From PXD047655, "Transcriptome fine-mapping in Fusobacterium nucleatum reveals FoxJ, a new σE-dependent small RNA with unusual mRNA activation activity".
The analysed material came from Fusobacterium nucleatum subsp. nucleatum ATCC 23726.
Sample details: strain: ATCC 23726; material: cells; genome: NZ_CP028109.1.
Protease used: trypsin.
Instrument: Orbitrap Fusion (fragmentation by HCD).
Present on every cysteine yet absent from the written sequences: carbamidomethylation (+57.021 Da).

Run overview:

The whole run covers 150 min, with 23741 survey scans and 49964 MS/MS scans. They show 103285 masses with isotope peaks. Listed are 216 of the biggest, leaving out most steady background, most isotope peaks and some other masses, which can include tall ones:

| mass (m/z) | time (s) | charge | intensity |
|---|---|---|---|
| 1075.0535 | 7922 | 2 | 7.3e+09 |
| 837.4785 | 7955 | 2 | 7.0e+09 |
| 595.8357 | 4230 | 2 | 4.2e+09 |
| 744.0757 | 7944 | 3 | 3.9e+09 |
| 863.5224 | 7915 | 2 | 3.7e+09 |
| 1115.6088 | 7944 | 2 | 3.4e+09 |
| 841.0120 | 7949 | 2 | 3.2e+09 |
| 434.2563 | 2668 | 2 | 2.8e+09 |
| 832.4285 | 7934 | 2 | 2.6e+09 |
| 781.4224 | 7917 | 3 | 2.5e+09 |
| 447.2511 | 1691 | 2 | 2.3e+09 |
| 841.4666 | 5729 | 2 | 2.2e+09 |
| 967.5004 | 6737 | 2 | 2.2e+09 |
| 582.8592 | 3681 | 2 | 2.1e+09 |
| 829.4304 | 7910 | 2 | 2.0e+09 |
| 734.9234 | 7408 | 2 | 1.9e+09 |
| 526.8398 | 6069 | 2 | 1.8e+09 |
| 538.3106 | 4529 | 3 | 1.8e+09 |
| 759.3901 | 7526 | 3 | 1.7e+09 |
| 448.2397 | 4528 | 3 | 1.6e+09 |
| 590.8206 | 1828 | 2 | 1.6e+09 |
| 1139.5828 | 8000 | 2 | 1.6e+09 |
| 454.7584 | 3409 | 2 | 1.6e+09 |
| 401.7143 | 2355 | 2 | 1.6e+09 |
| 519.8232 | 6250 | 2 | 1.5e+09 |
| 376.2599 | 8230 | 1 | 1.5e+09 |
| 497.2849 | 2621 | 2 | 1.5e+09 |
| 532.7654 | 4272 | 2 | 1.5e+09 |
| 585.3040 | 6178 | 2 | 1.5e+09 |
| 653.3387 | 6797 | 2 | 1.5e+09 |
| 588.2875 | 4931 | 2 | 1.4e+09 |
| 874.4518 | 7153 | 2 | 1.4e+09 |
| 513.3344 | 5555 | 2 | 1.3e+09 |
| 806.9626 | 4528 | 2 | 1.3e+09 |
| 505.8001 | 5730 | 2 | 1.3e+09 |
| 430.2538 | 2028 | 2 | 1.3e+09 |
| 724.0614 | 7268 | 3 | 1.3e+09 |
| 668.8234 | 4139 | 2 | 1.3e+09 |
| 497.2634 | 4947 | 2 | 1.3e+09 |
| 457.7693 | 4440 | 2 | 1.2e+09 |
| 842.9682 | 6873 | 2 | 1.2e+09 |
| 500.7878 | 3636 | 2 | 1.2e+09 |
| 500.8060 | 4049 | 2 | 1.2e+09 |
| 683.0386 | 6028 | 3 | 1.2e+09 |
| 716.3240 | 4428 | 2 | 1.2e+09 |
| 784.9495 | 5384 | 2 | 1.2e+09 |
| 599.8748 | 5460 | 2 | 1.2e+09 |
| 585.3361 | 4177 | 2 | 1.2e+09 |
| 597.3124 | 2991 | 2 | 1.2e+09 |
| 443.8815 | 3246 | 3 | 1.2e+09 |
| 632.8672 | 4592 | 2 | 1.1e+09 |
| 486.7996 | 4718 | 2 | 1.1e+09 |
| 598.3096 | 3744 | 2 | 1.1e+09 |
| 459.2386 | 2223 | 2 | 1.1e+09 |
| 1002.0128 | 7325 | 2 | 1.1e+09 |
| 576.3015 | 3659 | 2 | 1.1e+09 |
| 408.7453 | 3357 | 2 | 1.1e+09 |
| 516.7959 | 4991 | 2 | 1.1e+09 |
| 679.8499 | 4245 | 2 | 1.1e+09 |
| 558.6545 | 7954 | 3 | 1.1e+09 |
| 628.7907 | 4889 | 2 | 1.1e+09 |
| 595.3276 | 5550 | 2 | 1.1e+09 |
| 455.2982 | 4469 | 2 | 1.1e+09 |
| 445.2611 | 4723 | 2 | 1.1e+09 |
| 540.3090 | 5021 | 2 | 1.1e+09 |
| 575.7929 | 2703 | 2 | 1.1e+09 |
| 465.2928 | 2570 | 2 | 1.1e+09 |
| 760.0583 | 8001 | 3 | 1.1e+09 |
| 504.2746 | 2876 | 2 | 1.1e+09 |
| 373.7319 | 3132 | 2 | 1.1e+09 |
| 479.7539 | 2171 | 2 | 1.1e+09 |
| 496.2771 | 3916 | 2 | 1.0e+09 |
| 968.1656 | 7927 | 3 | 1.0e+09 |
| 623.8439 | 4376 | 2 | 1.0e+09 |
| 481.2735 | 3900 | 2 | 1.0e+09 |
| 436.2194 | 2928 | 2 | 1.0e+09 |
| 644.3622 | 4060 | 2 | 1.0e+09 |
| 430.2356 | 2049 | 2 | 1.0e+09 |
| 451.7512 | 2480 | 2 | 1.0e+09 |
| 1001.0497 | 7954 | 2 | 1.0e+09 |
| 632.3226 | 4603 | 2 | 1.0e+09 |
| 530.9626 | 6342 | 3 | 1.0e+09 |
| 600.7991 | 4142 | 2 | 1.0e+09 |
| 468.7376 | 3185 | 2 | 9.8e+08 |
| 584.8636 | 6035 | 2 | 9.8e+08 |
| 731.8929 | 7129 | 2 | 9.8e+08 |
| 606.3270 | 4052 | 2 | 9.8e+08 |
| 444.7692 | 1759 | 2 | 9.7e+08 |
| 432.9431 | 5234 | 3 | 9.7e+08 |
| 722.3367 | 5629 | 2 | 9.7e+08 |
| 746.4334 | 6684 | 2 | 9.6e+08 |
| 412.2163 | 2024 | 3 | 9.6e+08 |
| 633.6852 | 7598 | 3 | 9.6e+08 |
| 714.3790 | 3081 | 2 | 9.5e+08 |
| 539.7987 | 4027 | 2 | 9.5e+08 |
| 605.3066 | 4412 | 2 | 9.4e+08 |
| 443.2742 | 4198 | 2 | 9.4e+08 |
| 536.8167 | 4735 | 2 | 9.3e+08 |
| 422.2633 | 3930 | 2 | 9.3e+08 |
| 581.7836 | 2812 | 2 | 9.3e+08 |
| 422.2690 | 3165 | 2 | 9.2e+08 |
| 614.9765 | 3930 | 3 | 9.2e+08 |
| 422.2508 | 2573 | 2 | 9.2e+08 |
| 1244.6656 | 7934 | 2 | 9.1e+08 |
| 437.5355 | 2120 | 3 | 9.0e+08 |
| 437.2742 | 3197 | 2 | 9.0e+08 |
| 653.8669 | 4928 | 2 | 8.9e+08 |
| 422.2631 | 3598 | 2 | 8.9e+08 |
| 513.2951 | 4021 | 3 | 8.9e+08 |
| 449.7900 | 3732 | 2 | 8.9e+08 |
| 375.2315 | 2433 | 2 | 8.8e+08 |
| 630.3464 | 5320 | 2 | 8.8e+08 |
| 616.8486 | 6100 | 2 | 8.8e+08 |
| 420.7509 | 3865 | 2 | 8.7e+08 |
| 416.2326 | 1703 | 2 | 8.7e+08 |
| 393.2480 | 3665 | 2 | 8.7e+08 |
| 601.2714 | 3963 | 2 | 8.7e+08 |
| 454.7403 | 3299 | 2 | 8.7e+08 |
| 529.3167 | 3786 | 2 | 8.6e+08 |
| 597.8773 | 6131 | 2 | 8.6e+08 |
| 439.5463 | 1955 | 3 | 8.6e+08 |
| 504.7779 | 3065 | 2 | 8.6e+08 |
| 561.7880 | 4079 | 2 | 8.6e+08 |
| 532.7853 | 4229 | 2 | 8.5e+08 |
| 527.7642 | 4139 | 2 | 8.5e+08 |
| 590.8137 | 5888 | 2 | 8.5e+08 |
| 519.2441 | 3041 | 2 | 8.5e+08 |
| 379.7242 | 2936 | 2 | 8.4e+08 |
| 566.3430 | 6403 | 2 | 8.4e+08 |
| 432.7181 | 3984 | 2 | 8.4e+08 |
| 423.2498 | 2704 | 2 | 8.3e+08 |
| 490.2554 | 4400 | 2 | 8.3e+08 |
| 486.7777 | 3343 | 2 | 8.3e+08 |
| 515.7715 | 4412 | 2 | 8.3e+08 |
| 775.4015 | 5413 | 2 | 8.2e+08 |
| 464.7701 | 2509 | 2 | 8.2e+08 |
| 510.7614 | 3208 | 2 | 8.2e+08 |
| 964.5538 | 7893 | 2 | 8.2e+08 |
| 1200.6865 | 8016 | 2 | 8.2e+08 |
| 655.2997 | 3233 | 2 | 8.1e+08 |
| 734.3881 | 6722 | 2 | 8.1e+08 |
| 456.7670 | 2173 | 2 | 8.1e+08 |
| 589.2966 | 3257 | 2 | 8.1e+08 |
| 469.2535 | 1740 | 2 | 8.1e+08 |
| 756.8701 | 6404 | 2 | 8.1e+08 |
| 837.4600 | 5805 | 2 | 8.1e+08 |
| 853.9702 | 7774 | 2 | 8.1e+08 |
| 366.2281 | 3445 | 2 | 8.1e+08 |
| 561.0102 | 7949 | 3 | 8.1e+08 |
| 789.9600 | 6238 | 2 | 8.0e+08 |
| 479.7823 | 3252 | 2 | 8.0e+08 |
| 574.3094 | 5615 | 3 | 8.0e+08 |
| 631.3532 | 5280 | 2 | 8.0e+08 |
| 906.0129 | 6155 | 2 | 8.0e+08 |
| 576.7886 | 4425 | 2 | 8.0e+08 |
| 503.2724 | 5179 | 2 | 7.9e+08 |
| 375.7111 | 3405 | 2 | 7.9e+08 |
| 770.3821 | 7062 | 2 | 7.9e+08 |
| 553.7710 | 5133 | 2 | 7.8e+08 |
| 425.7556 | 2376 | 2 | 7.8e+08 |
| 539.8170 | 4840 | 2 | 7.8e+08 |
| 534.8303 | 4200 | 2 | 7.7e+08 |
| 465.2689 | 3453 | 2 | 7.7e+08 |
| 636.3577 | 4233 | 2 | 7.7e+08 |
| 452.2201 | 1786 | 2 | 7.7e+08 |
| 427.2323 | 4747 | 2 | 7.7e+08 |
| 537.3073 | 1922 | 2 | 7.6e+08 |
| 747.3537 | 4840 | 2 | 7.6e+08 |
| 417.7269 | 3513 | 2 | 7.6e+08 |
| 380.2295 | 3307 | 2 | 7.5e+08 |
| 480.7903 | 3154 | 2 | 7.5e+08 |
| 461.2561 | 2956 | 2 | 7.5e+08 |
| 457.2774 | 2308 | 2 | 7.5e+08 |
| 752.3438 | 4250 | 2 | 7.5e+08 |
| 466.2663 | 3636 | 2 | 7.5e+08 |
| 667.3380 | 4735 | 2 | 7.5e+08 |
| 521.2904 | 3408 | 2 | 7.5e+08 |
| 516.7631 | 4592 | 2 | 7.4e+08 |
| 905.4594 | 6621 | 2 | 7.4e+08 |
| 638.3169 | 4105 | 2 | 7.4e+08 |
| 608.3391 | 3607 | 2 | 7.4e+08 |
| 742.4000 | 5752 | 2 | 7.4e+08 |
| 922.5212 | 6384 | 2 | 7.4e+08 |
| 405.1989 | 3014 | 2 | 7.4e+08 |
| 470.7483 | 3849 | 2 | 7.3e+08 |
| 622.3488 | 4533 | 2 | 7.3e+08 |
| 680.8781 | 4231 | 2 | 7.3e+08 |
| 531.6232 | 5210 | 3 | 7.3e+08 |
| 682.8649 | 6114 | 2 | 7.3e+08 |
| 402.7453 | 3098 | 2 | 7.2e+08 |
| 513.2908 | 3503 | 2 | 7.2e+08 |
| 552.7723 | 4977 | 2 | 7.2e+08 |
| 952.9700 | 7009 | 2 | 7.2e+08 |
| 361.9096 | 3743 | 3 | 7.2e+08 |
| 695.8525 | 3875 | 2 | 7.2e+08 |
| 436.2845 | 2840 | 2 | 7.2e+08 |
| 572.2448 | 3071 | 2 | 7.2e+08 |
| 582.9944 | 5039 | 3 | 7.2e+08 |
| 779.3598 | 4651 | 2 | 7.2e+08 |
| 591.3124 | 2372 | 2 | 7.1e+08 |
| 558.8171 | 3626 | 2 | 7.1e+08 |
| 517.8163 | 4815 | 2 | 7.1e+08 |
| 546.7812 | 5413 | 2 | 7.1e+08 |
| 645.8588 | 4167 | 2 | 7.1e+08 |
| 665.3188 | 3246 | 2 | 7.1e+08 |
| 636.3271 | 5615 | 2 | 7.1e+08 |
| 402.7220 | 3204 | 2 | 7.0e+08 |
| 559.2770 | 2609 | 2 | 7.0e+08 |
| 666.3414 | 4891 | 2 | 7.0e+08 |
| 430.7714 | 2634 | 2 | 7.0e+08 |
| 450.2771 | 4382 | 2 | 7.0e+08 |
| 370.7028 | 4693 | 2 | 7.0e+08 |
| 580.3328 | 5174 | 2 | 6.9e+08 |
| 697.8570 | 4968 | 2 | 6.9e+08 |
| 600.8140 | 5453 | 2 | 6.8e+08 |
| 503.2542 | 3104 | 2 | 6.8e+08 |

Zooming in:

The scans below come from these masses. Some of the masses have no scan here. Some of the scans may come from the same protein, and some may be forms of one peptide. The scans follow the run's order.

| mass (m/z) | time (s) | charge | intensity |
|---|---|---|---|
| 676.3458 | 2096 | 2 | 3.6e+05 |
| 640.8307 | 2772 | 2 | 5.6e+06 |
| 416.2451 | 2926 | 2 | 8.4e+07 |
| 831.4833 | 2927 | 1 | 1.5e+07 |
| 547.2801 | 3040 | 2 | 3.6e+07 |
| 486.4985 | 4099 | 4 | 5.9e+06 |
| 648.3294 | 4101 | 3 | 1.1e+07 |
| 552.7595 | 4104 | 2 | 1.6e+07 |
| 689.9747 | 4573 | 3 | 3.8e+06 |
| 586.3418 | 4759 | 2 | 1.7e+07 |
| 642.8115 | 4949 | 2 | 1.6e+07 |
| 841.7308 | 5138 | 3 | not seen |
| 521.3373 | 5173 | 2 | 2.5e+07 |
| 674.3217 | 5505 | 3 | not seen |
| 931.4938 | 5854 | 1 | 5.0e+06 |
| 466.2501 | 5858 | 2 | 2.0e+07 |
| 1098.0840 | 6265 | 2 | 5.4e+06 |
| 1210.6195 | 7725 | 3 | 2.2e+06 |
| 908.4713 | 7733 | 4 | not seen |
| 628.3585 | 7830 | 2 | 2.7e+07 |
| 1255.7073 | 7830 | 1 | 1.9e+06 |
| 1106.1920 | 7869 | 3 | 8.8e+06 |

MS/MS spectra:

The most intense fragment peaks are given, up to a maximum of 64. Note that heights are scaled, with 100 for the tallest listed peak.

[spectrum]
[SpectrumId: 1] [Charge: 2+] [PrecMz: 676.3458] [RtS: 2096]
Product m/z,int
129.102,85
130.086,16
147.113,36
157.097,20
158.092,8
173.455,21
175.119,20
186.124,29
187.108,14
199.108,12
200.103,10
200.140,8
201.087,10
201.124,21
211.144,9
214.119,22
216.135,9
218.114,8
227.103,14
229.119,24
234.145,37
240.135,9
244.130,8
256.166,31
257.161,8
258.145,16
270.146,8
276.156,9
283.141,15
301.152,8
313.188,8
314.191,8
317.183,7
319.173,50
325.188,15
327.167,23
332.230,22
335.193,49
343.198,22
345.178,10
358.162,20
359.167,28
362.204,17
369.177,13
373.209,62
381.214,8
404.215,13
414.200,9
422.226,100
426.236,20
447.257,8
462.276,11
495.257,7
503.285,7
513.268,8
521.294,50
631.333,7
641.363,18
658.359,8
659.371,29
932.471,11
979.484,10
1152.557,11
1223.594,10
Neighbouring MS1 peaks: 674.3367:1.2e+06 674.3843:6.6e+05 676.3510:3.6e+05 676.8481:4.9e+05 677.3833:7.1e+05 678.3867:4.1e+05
Matched peaks:
147.113: y1 +K
276.156: y2 +E
373.209: y3 +P
932.471: y9
1152.557: y11 +GY
1223.594: y12 +A
200.140: b2 +KA
257.161: b3 +G
979.484: b10
129.102: y1-H2O
130.086: y1-NH3
258.145: y2-H2O
240.135: b3-NH3
Possible identities:
1. KAGYGSISSQPEK (confidence 0.99)
Source protein: LytR/CpsA/Psr regulator C-terminal domain-containing protein (HMPREF0397_1146, D5RD61)

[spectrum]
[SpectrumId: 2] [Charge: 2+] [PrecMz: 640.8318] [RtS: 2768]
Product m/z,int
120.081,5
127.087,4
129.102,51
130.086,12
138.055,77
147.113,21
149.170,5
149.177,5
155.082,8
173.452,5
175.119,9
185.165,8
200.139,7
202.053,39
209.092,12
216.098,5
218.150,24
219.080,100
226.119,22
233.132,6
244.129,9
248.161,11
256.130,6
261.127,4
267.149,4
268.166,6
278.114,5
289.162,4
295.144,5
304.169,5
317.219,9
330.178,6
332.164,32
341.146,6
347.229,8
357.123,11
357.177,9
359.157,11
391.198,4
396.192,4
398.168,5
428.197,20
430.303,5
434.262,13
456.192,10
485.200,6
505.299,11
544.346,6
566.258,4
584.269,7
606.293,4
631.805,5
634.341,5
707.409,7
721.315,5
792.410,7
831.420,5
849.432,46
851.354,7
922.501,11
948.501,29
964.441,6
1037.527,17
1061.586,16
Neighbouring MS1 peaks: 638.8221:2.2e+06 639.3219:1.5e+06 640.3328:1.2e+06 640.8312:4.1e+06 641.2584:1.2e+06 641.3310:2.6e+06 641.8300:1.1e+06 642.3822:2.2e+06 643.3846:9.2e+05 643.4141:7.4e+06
Matched peaks:
147.113: y1 +K
218.150: y2 +A
317.219: y3 +V
430.303: y4 +L
544.346: y5 +N
707.409: y6 +Y
922.501: y8 +SQ
1037.527: y9 +D
244.129: b2 +DK
359.157: b3 +D
851.354: b7
964.441: b8 +L
129.102: y1-H2O
130.086: y1-NH3
200.139: y2-H2O
226.119: b2-H2O
341.146: b3-H2O
391.198: int(YNL)
Possible identities:
1. DKDSQYNLVAK (confidence 0.90)
Source protein: Uncharacterized protein (HMPREF0397_0711, D5RBX6)
Probable co-eluting peptide: AM(+15.99)IVGGTEASVTK, 2+, precursor 640.33. Ions: b2 219.080, y2 248.161, b3 332.164, y3 347.229, y4 434.262, y5 505.299, y6 634.341, y8 792.410, y9 849.432, y10 948.501, y11 1061.586

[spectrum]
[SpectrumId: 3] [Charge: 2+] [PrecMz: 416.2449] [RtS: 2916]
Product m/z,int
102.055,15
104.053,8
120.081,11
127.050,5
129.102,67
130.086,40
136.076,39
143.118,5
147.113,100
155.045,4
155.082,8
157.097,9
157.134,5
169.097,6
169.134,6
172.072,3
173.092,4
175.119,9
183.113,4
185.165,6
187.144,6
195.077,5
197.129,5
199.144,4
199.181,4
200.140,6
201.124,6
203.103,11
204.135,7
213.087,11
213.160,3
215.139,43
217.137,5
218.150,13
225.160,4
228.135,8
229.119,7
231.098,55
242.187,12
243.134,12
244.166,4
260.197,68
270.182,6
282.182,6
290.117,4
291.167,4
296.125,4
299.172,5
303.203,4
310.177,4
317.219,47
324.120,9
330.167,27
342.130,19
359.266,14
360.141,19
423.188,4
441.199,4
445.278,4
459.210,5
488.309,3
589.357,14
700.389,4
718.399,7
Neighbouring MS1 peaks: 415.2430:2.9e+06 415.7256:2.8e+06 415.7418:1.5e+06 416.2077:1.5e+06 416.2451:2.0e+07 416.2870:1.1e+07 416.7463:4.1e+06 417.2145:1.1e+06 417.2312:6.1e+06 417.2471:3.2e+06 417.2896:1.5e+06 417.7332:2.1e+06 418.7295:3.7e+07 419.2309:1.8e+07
Matched peaks:
147.113: y1 +K
260.197: y2 +L
359.266: y3 +V
488.309: y4 +E
589.357: y5 +T
718.399: y6 +E
243.134: b2 +LE
129.102: y1-H2O
130.086: y1-NH3
242.187: y2-H2O
700.389: y6-H2O
215.139: a2
330.167: int(TEV)
342.130: int(ETE-H2O)
360.141: int(ETE)
459.210: int(ETEV)
102.055: immonium E
Possible identities:
1. LETEVLK (confidence 0.90)
Source protein: Putative enoyl-[acyl-carrier-protein] reductase II (fabI, D5RC53)

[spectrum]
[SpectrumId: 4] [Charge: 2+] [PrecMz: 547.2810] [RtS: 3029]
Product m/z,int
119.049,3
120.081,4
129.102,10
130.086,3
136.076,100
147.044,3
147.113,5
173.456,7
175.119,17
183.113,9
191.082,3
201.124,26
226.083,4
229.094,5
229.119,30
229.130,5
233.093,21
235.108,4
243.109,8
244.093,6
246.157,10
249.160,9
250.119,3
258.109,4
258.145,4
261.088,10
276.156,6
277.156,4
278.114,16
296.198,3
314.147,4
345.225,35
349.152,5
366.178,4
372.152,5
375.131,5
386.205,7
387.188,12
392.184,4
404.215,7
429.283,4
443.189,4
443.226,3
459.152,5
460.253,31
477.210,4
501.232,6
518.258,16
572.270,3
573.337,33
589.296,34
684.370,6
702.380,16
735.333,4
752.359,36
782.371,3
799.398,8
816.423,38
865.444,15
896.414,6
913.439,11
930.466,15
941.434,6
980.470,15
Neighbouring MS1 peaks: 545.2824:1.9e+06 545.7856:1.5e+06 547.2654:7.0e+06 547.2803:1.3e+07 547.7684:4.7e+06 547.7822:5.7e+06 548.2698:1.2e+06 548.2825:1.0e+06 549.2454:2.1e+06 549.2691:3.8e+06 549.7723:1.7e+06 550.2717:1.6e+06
Matched peaks:
147.113: y1 +K
276.156: y2 +E
404.215: y3 +Q
518.258: y4 +N
589.296: y5 +A
752.359: y6 +Y
865.444: y7 +I
980.470: y8 +D
229.119: b2 +ID
129.102: y1-H2O
130.086: y1-NH3
258.145: y2-H2O
386.205: y3-H2O
387.188: y3-NH3
501.232: y4-NH3
572.270: y5-NH3
735.333: y6-NH3
201.124: a2
235.108: int(YA)
243.109: int(NQ)
249.160: int(IY-CO)
258.109: int(QE)
277.156: int(IY)
314.147: int(ANQ)
349.152: int(YAN)
372.152: int(NQE)
392.184: int(DIY)
443.189: int(ANQE)
477.210: int(YANQ)
136.076: immonium Y
Possible identities:
1. IDIYANQEK (confidence 0.99)
Source protein: LytR/CpsA/Psr regulator C-terminal domain-containing protein (HMPREF0397_1146, D5RD61)
Probable co-eluting peptide: YNNELDVAR, 2+, precursor 547.27. Ions: y1 175.119, y2 246.157, b2 278.114, y3 345.225, y4 460.253, y5 573.337, y6 702.380, y7 816.423, y8 930.466

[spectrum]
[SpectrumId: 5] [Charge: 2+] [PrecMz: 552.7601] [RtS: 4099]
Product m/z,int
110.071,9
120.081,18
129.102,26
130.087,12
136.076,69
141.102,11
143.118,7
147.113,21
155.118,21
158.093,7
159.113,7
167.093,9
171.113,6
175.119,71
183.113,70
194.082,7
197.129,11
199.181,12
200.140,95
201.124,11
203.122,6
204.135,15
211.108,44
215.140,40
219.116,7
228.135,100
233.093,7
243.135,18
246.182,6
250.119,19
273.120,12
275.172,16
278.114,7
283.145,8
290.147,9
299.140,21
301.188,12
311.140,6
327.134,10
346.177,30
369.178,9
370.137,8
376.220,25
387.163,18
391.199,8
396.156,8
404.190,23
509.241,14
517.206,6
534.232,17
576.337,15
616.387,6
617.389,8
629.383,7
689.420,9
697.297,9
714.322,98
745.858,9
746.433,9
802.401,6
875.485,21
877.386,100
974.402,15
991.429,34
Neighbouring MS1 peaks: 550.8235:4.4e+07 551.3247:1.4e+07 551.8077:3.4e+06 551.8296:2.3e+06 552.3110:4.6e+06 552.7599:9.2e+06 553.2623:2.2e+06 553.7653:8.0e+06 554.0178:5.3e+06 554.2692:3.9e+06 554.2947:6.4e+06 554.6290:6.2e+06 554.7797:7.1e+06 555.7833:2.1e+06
Matched peaks:
175.119: y1 +R
290.147: y2 +D
404.190: y3 +N
714.322: y5 +YF
877.386: y6 +Y
991.429: y7 +N
228.135: b2 +LN
391.199: b3 +Y
158.093: y1-NH3
273.120: y2-NH3
387.163: y3-NH3
534.232: y4-NH3
697.297: y5-NH3
974.402: y7-NH3
211.108: b2-NH3
200.140: a2
250.119: int(NY-CO)
278.114: int(NY)
283.145: int(YF-CO)
299.140: int(YY-CO)
311.140: int(YF)
327.134: int(YY)
120.081: immonium F
136.076: immonium Y
Possible identities:
1. LNYYFNDR (confidence 0.99)
Source protein: Ribonuclease 3 (rnc, Q8RGX3)

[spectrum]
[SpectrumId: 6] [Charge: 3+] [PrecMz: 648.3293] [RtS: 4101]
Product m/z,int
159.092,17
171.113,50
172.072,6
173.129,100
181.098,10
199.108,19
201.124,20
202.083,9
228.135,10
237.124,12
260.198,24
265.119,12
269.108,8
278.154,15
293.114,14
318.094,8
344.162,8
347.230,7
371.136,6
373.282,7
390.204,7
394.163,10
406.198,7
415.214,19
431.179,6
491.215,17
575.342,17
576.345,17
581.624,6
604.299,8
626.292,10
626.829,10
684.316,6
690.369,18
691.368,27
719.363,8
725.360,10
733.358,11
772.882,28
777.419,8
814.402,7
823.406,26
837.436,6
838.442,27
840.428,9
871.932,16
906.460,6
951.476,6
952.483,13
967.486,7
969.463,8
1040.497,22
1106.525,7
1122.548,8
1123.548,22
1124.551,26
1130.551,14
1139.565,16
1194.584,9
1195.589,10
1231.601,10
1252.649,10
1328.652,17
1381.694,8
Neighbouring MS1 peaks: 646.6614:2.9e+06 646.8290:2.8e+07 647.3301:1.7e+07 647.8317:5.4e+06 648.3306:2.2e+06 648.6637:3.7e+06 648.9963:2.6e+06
Matched peaks:
278.154: y2 +MK
415.214: y3 +H
684.316: y6 +GPD
969.463: y8 +ER
1040.497: y9 +A
1139.565: y10 +V
1252.649: y11 +L
626.829: y11++
1381.694: y12 +E
772.882: y13++ +Y
823.406: y14++ +T
871.932: y15++ +P
581.624: y15+++
201.124: b2 +TV
1122.548: y10-NH3
814.402: y14-H2O++
173.129: a2
394.163: int(TYE)
406.198: int(YEL)
491.215: int(PTYE)
604.299: int(PTYEL)
Possible identities:
1. TVPTYELVAERGPDHMK (confidence 0.99)
Source protein: Ribonuclease 3 (rnc, Q8RGX3)
Probable co-eluting peptide: VAGNNFDSDIIK, 2+, precursor 646.83. Ions: b2 171.113, b3 228.135, y2 260.198, y3 373.282, y5 575.342, y6 690.369, y7 837.436, y8 951.476

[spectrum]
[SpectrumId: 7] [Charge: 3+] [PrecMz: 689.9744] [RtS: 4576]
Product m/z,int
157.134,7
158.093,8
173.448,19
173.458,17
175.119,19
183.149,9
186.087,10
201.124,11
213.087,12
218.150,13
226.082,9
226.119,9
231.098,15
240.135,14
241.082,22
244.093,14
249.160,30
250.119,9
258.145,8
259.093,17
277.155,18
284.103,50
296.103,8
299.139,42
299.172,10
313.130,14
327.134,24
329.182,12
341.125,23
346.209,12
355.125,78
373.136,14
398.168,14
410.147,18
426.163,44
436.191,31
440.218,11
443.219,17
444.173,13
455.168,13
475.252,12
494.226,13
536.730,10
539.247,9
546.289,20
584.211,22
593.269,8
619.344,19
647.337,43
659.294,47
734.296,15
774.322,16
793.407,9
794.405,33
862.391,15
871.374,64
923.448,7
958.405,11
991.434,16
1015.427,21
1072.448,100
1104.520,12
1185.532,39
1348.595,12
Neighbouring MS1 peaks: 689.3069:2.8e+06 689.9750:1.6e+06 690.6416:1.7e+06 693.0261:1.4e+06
Matched peaks:
175.119: y1 +R
443.219: y3 +HM
659.294: y5 +SE
774.322: y6 +D
871.374: y7 +P
436.191: y7++
958.405: y8 +S
1015.427: y9 +G
1072.448: y10 +G
536.730: y10++
1185.532: y11 +L
593.269: y11++
1348.595: y12 +Y
259.093: b2 +EE
373.136: b3 +N
444.173: b4 +A
158.093: y1-NH3
241.082: b2-H2O
355.125: b3-H2O
426.163: b4-H2O
539.247: b5-H2O
231.098: a2
186.087: int(NA)
213.087: int(PD)
226.082: int(EN-H2O)
244.093: int(EN)
249.160: int(IY-CO)
277.155: int(IY)
299.139: int(YY-CO)
299.172: int(NAI)
327.134: int(YY)
440.218: int(IYY)
Possible identities:
1. EENAIYYLGGSPDSEHMR (confidence 0.99)
Source protein: Cyclically-permuted mutarotase family protein (HMPREF0397_0509, D5RBC4)

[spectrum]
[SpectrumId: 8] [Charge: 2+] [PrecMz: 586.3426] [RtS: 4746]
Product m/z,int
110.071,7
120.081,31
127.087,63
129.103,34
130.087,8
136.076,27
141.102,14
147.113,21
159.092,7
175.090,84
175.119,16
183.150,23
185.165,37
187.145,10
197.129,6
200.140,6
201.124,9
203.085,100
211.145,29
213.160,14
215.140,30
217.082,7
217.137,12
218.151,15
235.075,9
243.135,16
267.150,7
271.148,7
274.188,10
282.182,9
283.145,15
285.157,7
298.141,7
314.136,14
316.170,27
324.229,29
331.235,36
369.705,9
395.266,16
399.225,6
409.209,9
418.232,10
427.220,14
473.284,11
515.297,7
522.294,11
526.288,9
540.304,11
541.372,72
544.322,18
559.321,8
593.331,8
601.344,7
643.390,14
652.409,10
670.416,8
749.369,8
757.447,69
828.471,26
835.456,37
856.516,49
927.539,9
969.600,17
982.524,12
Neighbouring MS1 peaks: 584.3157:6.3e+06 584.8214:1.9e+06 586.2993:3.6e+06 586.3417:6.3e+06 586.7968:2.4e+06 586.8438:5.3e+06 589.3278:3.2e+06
Matched peaks:
147.113: y1 +K
218.151: y2 +A
331.235: y3 +L
541.372: y5 +PI
670.416: y6 +E
757.447: y7 +S
856.516: y8 +V
969.600: y9 +I
203.085: b2 +AM
316.170: b3 +I
129.103: y1-H2O
130.087: y1-NH3
200.140: y2-H2O
201.124: y2-NH3
652.409: y6-H2O
175.090: a2
183.150: int(PI-CO)
185.165: int(IV-CO)
211.145: int(PI)
213.160: int(IV)
217.082: int(SE)
314.136: int(SEP)
324.229: int(PIL)
395.266: int(PILA)
427.220: int(SEPI)
Possible identities:
1. AMIVSEPILAK (confidence 0.99)
Source protein: Ribonuclease 3 (rnc, Q8RGX3)

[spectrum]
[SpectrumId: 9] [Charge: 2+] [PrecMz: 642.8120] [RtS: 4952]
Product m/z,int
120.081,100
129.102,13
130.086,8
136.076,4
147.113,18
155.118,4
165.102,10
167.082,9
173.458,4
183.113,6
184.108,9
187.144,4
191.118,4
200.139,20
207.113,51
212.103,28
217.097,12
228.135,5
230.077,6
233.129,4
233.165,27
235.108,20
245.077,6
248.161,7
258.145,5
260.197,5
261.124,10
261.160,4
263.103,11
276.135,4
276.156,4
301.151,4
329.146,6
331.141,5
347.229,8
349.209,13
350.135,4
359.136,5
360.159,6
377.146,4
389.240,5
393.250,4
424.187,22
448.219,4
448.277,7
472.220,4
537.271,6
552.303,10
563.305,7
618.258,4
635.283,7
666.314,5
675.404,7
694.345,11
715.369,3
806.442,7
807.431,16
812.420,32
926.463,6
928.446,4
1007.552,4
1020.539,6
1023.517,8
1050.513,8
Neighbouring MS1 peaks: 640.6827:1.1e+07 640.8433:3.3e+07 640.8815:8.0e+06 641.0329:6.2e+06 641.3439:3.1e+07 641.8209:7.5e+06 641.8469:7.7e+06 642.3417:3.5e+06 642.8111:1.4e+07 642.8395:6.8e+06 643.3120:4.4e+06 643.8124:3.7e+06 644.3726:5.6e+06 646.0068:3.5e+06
Matched peaks:
147.113: y1 +K
260.197: y2 +L
347.229: y3 +S
675.404: y6 +TNL
806.442: y7 +M
1050.513: y9 +DE
235.108: b2 +SF
350.135: b3 +D
129.102: y1-H2O
130.086: y1-NH3
217.097: b2-H2O
207.113: a2
120.081: immonium F
Possible identities:
1. SFDEMTNLSLK (confidence 0.99)
Source protein: Probable dual-specificity RNA methyltransferase RlmN (rlmN, Q8RFZ9)
Probable co-eluting peptide: FIPNPYYIEK, 2+, precursor 642.34. Ions: b2 261.160, y2 276.156, y3 389.240, y4 552.303, y5 715.369, y6 812.420, y7 926.463, y8 1023.517

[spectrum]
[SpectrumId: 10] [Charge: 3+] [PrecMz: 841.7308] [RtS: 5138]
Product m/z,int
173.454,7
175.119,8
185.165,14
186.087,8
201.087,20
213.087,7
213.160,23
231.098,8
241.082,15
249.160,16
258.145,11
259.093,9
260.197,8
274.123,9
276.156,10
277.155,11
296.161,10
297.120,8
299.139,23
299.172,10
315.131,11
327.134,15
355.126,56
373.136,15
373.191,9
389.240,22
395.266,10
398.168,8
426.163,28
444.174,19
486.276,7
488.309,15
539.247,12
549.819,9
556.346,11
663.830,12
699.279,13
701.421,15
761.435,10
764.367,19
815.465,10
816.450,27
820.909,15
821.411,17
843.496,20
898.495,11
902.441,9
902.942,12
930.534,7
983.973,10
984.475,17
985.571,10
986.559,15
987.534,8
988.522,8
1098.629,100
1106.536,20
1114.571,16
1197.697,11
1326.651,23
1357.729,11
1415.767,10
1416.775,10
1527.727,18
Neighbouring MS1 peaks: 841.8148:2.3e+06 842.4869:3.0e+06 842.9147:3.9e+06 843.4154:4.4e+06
Against scan 7, this peptide measures about 455.27 Da heavier. The peaks in common include scan 7's b2, b3 and b4. Moved by the same mass, divided by the ion's charge: that scan's y3 to 898.495 (y7 here), y5 to 1114.571 (y9 here), y7 to 1326.651 (y11 here), y7++ to 663.830 (y11++ here), y10 to 1527.727 (y14 here).
Matched peaks:
260.197: y2 +LK
761.435: y6
898.495: y7 +H
1114.571: y9 +SE
1326.651: y11 +PD
663.830: y11++
1527.727: y14 +GGS
764.367: y14++
820.909: y15++ +L
902.441: y16++ +Y
983.973: y17++ +Y
259.093: b2 +EE
373.136: b3 +N
444.174: b4 +A
241.082: b2-H2O
355.126: b3-H2O
426.163: b4-H2O
539.247: b5-H2O
231.098: a2
297.120: int(ENA-H2O)
299.172: int(NAI)
315.131: int(ENA)
821.411: y15++ 13C
902.942: y16++ 13C
984.475: y17++ 13C
Possible identities:
1. EENAIYYLGGSPDSEHMRDVLK (confidence 0.99)
Source protein: Cyclically-permuted mutarotase family protein (HMPREF0397_0509, D5RBC4)
Probable co-eluting peptide: VIICVPAGITQVEKR, 2+, precursor 841.99. Ions: y1 175.119, b2 213.160, b4 486.276, y8 930.534, y10 1098.629, y11 1197.697, y12 1357.729

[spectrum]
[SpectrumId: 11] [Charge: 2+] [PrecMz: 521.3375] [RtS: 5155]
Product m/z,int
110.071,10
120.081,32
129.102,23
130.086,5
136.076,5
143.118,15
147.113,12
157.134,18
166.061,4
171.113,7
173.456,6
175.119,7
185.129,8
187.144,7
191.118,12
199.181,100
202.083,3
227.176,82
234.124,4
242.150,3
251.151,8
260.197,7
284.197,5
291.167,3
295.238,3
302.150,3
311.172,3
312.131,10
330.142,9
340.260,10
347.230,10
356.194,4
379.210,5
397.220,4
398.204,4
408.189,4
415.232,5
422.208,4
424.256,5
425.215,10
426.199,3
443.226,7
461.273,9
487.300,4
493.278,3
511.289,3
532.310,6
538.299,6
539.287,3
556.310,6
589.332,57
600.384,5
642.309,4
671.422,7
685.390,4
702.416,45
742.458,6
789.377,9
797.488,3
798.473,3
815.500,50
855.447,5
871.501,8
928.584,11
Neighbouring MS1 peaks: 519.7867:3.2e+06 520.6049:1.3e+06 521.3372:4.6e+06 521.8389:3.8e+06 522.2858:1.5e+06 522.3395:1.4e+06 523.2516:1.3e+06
Matched peaks:
147.113: y1 +K
260.197: y2 +I
347.230: y3 +S
461.273: y4 +N
532.310: y5 +A
589.332: y6 +G
702.416: y7 +L
815.500: y8 +L
928.584: y9 +L
227.176: b2 +IL
340.260: b3 +L
129.102: y1-H2O
130.086: y1-NH3
685.390: y7-NH3
797.488: y8-H2O
798.473: y8-NH3
199.181: a2
143.118: int(LG-CO)
171.113: int(LG)
202.083: int(NS)
242.150: int(LGA)
284.197: int(LLG)
330.142: int(GANS)
356.194: int(LGAN)
Possible identities:
1. ILLLGANSIK (confidence 0.99)
Source protein: Cyclically-permuted mutarotase family protein (HMPREF0397_0509, D5RBC4)

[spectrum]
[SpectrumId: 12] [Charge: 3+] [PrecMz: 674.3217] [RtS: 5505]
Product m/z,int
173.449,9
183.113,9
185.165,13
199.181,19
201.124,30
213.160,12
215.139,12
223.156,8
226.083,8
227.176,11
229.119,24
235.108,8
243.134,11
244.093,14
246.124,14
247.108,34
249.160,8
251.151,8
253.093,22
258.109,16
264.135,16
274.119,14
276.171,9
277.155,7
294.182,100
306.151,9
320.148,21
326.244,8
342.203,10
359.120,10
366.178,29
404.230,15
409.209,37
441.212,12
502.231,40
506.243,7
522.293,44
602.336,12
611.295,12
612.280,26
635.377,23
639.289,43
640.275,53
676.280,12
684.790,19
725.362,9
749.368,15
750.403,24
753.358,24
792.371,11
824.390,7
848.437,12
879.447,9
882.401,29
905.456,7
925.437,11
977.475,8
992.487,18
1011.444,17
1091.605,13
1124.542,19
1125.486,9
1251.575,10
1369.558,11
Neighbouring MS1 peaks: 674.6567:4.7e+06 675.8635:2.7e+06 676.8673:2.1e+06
Matched peaks:
294.182: y2 +FK
409.209: y3 +D
522.293: y4 +L
635.377: y5 +I
750.403: y6 +D
879.447: y7 +E
1251.575: y10 +EEN
276.171: y2-H2O
277.155: y2-NH3
274.119: b2-H2O
502.231: b4-H2O
639.289: b5-H2O
640.275: b5-NH3
320.148: b5-H2O++
753.358: b6-NH3
882.401: b7-NH3
441.212: b7-H2O++
1011.444: b8-NH3
1125.486: b9-NH3
1369.558: b11-NH3
684.790: b11-H2O++
264.135: a2
199.181: int(IL-CO)
201.124: int(ID-CO)
215.139: int(IE-CO)
223.156: int(HI-CO)
226.083: int(EN-H2O)
227.176: int(IL)
229.119: int(ID)
243.134: int(IE)
244.093: int(EN)
251.151: int(HI)
253.093: int(DH)
342.203: int(DIL)
359.120: int(NED)
366.178: int(IDH)
Possible identities:
1. QYIDHIEENEDILDFK (confidence 0.90)
Source protein: Ribonuclease 3 (rnc, Q8RGX3)

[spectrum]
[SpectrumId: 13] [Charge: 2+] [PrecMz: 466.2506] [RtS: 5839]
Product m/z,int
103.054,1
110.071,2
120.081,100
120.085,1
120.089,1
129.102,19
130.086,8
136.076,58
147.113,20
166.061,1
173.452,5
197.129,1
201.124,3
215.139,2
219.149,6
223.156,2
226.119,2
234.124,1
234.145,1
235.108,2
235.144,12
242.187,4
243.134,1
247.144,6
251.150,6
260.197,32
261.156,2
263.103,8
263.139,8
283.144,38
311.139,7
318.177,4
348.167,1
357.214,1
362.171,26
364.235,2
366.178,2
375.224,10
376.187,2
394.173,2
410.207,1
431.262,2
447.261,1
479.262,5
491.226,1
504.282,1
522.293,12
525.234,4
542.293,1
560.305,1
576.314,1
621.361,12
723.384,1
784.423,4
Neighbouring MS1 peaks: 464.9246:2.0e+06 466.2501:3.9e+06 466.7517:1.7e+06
Matched peaks:
147.113: y1 +K
260.197: y2 +L
375.224: y3 +D
522.293: y4 +F
621.361: y5 +V
784.423: y6 +Y
311.139: b2 +FY
410.207: b3 +V
129.102: y1-H2O
130.086: y1-NH3
242.187: y2-H2O
357.214: y3-H2O
504.282: y4-H2O
283.144: a2
219.149: int(VF-CO)
235.108: int(FD-CO)
235.144: int(YV-CO)
247.144: int(VF)
263.103: int(FD)
263.139: int(YV)
362.171: int(VFD)
376.187: int(FDL)
525.234: int(YVFD)
120.081: immonium F
136.076: immonium Y
Possible identities:
1. FYVFDLK (confidence 0.99)
Source protein: Cyclically-permuted mutarotase family protein (HMPREF0397_0509, D5RBC4)

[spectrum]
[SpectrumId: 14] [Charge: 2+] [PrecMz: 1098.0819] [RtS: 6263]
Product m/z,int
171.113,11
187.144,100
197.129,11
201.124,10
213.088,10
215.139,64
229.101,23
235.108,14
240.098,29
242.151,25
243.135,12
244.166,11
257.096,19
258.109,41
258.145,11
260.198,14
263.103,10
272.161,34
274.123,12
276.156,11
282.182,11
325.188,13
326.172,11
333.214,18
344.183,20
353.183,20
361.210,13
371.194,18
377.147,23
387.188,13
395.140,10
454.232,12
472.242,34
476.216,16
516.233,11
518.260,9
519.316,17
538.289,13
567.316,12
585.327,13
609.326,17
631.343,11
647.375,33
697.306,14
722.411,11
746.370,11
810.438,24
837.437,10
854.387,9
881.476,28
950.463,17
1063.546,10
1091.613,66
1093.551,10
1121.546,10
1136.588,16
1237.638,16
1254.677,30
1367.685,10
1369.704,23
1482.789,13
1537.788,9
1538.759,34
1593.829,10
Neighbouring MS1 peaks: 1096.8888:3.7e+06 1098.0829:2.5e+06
Matched peaks:
333.214: y3 +SVK
519.316: y5 +SV
647.375: y7 +GA
810.438: y8 +Y
881.476: y9 +A
1091.613: y11 +PI
1254.677: y12 +Y
1369.704: y13 +D
1482.789: y14 +L
215.139: b2 +TI
344.183: b3 +E
472.242: b4 +Q
585.327: b5 +I
1593.829: y15-NH3
197.129: b2-H2O
326.172: b3-H2O
454.232: b4-H2O
567.316: b5-H2O
187.144: a2
235.108: int(AY)
240.098: int(EQ-H2O)
242.151: int(QI)
243.135: int(IE)
258.109: int(EQ)
258.145: int(ASV)
282.182: int(PIA)
353.183: int(IEQ-H2O)
371.194: int(IEQ)
Possible identities:
1. TIEQIQLDYPIAYGASVSVK (confidence 0.99)
Source protein: Cyclically-permuted mutarotase family protein (HMPREF0397_0509, D5RBC4)

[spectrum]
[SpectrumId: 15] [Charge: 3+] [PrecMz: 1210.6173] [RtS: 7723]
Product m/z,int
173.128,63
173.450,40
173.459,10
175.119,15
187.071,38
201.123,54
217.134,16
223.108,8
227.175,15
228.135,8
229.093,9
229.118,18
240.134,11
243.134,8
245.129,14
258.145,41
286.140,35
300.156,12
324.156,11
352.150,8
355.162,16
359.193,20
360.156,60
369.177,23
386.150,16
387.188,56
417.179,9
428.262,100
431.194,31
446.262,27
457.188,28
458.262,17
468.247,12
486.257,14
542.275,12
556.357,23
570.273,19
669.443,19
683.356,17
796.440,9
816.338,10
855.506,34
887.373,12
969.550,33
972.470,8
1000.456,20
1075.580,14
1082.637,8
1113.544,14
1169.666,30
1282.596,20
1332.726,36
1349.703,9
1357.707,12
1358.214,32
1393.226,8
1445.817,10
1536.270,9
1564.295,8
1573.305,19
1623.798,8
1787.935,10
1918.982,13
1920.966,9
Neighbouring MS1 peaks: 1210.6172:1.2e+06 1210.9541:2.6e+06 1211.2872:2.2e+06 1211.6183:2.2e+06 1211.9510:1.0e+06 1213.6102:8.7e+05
Matched peaks:
175.119: y1 +R
428.262: y4 +PGV
556.357: y5 +K
669.443: y6 +I
855.506: y8 +GE
969.550: y9 +N
1082.637: y10 +I
1169.666: y11 +S
1332.726: y12 +Y
1445.817: y13 +I
1787.935: y16 +NNN
1918.982: y17 +M
1357.707: y25++
1393.226: y26++ +A
201.123: b2 +SI
258.145: b3 +G
387.188: b4 +E
486.257: b5 +V
1564.295: y29-NH3++
240.134: b3-H2O
369.177: b4-H2O
468.247: b5-H2O
173.128: a2
359.193: a4
458.262: a5
187.071: int(GE)
217.134: int(PF-CO)
227.175: int(LL)
228.135: int(NI)
229.093: int(NN)
229.118: int(EV)
243.134: int(EI)
245.129: int(PF)
286.140: int(GEV)
300.156: int(IGE)
360.156: int(PFD)
386.150: int(APCG)
431.194: int(PFDA)
457.188: int(PCGAA)
570.273: int(PCGAAL)
1358.214: y25++ 13C
Possible identities:
1. SIGEVPFDAPCGAALLLMNNNIYSINGEIKPGVR (confidence 0.99)
Source protein: Cyclically-permuted mutarotase family protein (HMPREF0397_0509, D5RBC4)

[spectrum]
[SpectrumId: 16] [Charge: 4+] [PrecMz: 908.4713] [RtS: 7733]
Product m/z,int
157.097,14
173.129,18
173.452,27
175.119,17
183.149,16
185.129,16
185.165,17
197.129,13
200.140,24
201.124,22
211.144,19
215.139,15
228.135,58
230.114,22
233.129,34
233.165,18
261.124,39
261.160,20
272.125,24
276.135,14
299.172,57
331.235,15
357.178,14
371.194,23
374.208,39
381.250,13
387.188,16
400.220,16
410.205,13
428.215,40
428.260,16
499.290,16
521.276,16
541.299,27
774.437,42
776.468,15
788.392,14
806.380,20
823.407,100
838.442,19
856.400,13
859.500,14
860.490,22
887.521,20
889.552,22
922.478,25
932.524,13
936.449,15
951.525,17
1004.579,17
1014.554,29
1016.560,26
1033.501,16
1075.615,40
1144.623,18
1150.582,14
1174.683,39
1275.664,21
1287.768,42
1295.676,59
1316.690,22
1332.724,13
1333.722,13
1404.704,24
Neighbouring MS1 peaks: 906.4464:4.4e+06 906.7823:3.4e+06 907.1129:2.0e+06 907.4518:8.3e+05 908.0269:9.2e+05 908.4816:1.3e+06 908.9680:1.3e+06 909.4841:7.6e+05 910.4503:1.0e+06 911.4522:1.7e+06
Matched peaks:
175.119: y1 +R
428.260: y4 +PGV
1332.724: y12
201.124: b2 +SI
387.188: b4 +GE
173.129: a2
1333.722: y12 13C
Possible identities:
1. SIGEVPFDAPCGAALLLMNNNIYSINGEIKPGVR at M+1 (confidence 0.30)
Source protein: Cyclically-permuted mutarotase family protein (HMPREF0397_0509, D5RBC4), if the peptide is right

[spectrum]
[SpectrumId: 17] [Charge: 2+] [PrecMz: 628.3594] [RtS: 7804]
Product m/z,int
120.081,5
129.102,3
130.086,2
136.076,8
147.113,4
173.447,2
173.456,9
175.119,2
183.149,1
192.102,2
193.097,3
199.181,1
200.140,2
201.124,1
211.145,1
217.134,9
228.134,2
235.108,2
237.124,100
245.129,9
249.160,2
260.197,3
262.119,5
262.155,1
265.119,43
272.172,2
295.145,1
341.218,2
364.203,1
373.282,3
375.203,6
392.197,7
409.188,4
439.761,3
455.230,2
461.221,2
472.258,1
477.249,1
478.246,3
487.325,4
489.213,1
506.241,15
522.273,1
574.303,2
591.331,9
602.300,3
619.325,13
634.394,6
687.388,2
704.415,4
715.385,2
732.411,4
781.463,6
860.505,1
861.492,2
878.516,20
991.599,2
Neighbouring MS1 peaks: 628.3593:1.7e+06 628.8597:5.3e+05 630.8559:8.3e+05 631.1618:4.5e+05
Matched peaks:
147.113: y1 +K
260.197: y2 +L
373.282: y3 +L
487.325: y4 +N
634.394: y5 +F
781.463: y6 +F
878.516: y7 +P
439.761: y7++
991.599: y8 +I
265.119: b2 +TY
129.102: y1-H2O
130.086: y1-NH3
861.492: y7-NH3
237.124: a2
183.149: int(IP-CO)
200.140: int(NL-CO)
211.145: int(IP)
217.134: int(PF-CO)
228.134: int(NL)
245.129: int(PF)
262.119: int(FN)
295.145: int(FF)
341.218: int(NLL)
375.203: int(FNL)
392.197: int(PFF)
409.188: int(FFN)
506.241: int(PFFN)
522.273: int(FFNL)
619.325: int(PFFNL)
732.411: int(PFFNLL)
120.081: immonium F
136.076: immonium Y
Possible identities:
1. TYIPFFNLLK (confidence 0.99)
Source protein: Probable dual-specificity RNA methyltransferase RlmN (rlmN, Q8RFZ9)

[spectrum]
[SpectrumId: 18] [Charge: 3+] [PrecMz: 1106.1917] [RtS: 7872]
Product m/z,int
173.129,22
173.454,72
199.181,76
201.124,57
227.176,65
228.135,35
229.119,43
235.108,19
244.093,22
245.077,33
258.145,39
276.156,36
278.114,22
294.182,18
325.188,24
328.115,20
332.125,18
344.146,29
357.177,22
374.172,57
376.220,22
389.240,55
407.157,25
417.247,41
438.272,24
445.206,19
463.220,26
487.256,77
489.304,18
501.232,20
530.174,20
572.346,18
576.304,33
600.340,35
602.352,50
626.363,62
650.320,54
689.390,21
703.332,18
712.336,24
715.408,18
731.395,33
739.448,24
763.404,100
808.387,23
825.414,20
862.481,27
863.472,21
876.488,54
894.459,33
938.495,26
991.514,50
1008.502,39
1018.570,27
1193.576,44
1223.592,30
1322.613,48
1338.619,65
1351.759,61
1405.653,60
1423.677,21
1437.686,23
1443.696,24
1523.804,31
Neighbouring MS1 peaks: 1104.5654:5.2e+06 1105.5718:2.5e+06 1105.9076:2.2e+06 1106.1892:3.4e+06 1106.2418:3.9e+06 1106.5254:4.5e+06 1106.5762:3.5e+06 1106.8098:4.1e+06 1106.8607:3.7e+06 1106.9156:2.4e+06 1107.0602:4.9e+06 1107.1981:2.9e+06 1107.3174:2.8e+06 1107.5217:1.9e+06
Matched peaks:
276.156: y2 +EK
389.240: y3 +L
602.352: y5 +NV
731.395: y6 +E
894.459: y7 +Y
1008.502: y8 +N
1223.592: y10 +SQ
1338.619: y11 +D
1437.686: y12 +V
487.256: b4
600.340: b5 +L
763.404: b6 +Y
876.488: b7 +I
991.514: b8 +D
1193.576: b10 +SD
1322.613: b11 +E
1423.677: b12 +T
258.145: y2-H2O
1405.653: b12-H2O
572.346: a5
344.146: int(VED)
374.172: int(PFE)
407.157: int(NYE)
650.320: int(PFELY)
Possible identities:
1. IPFELYIDSDETVEDLVDSQNYENVLEK (confidence 0.95)
Source protein: LytR/CpsA/Psr regulator C-terminal domain-containing protein (HMPREF0397_1146, D5RD61)

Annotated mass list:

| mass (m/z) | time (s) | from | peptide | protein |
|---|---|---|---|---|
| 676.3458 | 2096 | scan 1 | KAGYGSISSQPEK | LytR/CpsA/Psr regulator C-terminal domain-containing protein (D5RD61) |
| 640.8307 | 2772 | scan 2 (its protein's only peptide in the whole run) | DKDSQYNLVAK | Uncharacterized protein (D5RBX6) (rests on one peptide) |
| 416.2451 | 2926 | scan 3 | LETEVLK | fabI |
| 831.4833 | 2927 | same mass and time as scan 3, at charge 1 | LETEVLK | fabI |
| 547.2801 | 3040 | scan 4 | IDIYANQEK | LytR/CpsA/Psr regulator C-terminal domain-containing protein (D5RD61) |
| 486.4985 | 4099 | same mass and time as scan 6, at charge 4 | TVPTYELVAERGPDHMK | rnc |
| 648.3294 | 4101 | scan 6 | TVPTYELVAERGPDHMK | rnc |
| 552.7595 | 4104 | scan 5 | LNYYFNDR | rnc |
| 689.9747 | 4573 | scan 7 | EENAIYYLGGSPDSEHMR | Cyclically-permuted mutarotase family protein (D5RBC4) |
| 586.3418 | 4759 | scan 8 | AMIVSEPILAK | rnc |
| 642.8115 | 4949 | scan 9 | SFDEMTNLSLK | rlmN |
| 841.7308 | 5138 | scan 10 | EENAIYYLGGSPDSEHMRDVLK | Cyclically-permuted mutarotase family protein (D5RBC4) |
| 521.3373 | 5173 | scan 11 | ILLLGANSIK | Cyclically-permuted mutarotase family protein (D5RBC4) |
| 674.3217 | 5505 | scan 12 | QYIDHIEENEDILDFK | rnc |
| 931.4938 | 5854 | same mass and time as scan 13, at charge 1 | FYVFDLK | Cyclically-permuted mutarotase family protein (D5RBC4) |
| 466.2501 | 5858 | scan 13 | FYVFDLK | Cyclically-permuted mutarotase family protein (D5RBC4) |
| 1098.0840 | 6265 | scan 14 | TIEQIQLDYPIAYGASVSVK | Cyclically-permuted mutarotase family protein (D5RBC4) |
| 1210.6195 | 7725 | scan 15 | SIGEVPFDAPCGAALLLMNNNIYSINGEIKPGVR | Cyclically-permuted mutarotase family protein (D5RBC4) |
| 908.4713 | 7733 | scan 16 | SIGEVPFDAPCGAALLLMNNNIYSINGEIKPGVR at M+1 (only a guess) | Cyclically-permuted mutarotase family protein (D5RBC4), if the peptide is right |
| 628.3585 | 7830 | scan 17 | TYIPFFNLLK | rlmN |
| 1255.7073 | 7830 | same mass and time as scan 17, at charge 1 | TYIPFFNLLK | rlmN |
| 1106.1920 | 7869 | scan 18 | IPFELYIDSDETVEDLVDSQNYENVLEK | LytR/CpsA/Psr regulator C-terminal domain-containing protein (D5RD61) |

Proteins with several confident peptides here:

- Scans 1, 4 and 18: 3 peptides of LytR/CpsA/Psr regulator C-terminal domain-containing protein (HMPREF0397_1146, D5RD61). These scans cover residues 65-92, 252-260 and 270-282 of its 327 residues.
- Scans 5, 6, 8 and 12: 4 peptides of Ribonuclease 3 (rnc, Q8RGX3). These scans cover residues 11-18, 78-88, 147-162 and 175-191 of its 234 residues.
- Scans 7, 10, 11, 13, 14 and 15: 6 peptides of Cyclically-permuted mutarotase family protein (HMPREF0397_0509, D5RBC4). These scans cover residues 100-141, 193-199, 263-272 and 337-370 of its 382 residues. Scan 16 may belong here too.
- Scans 9 and 17: 2 peptides of Probable dual-specificity RNA methyltransferase RlmN (rlmN, Q8RFZ9). These scans cover residues 44-54 and 63-72 of its 358 residues.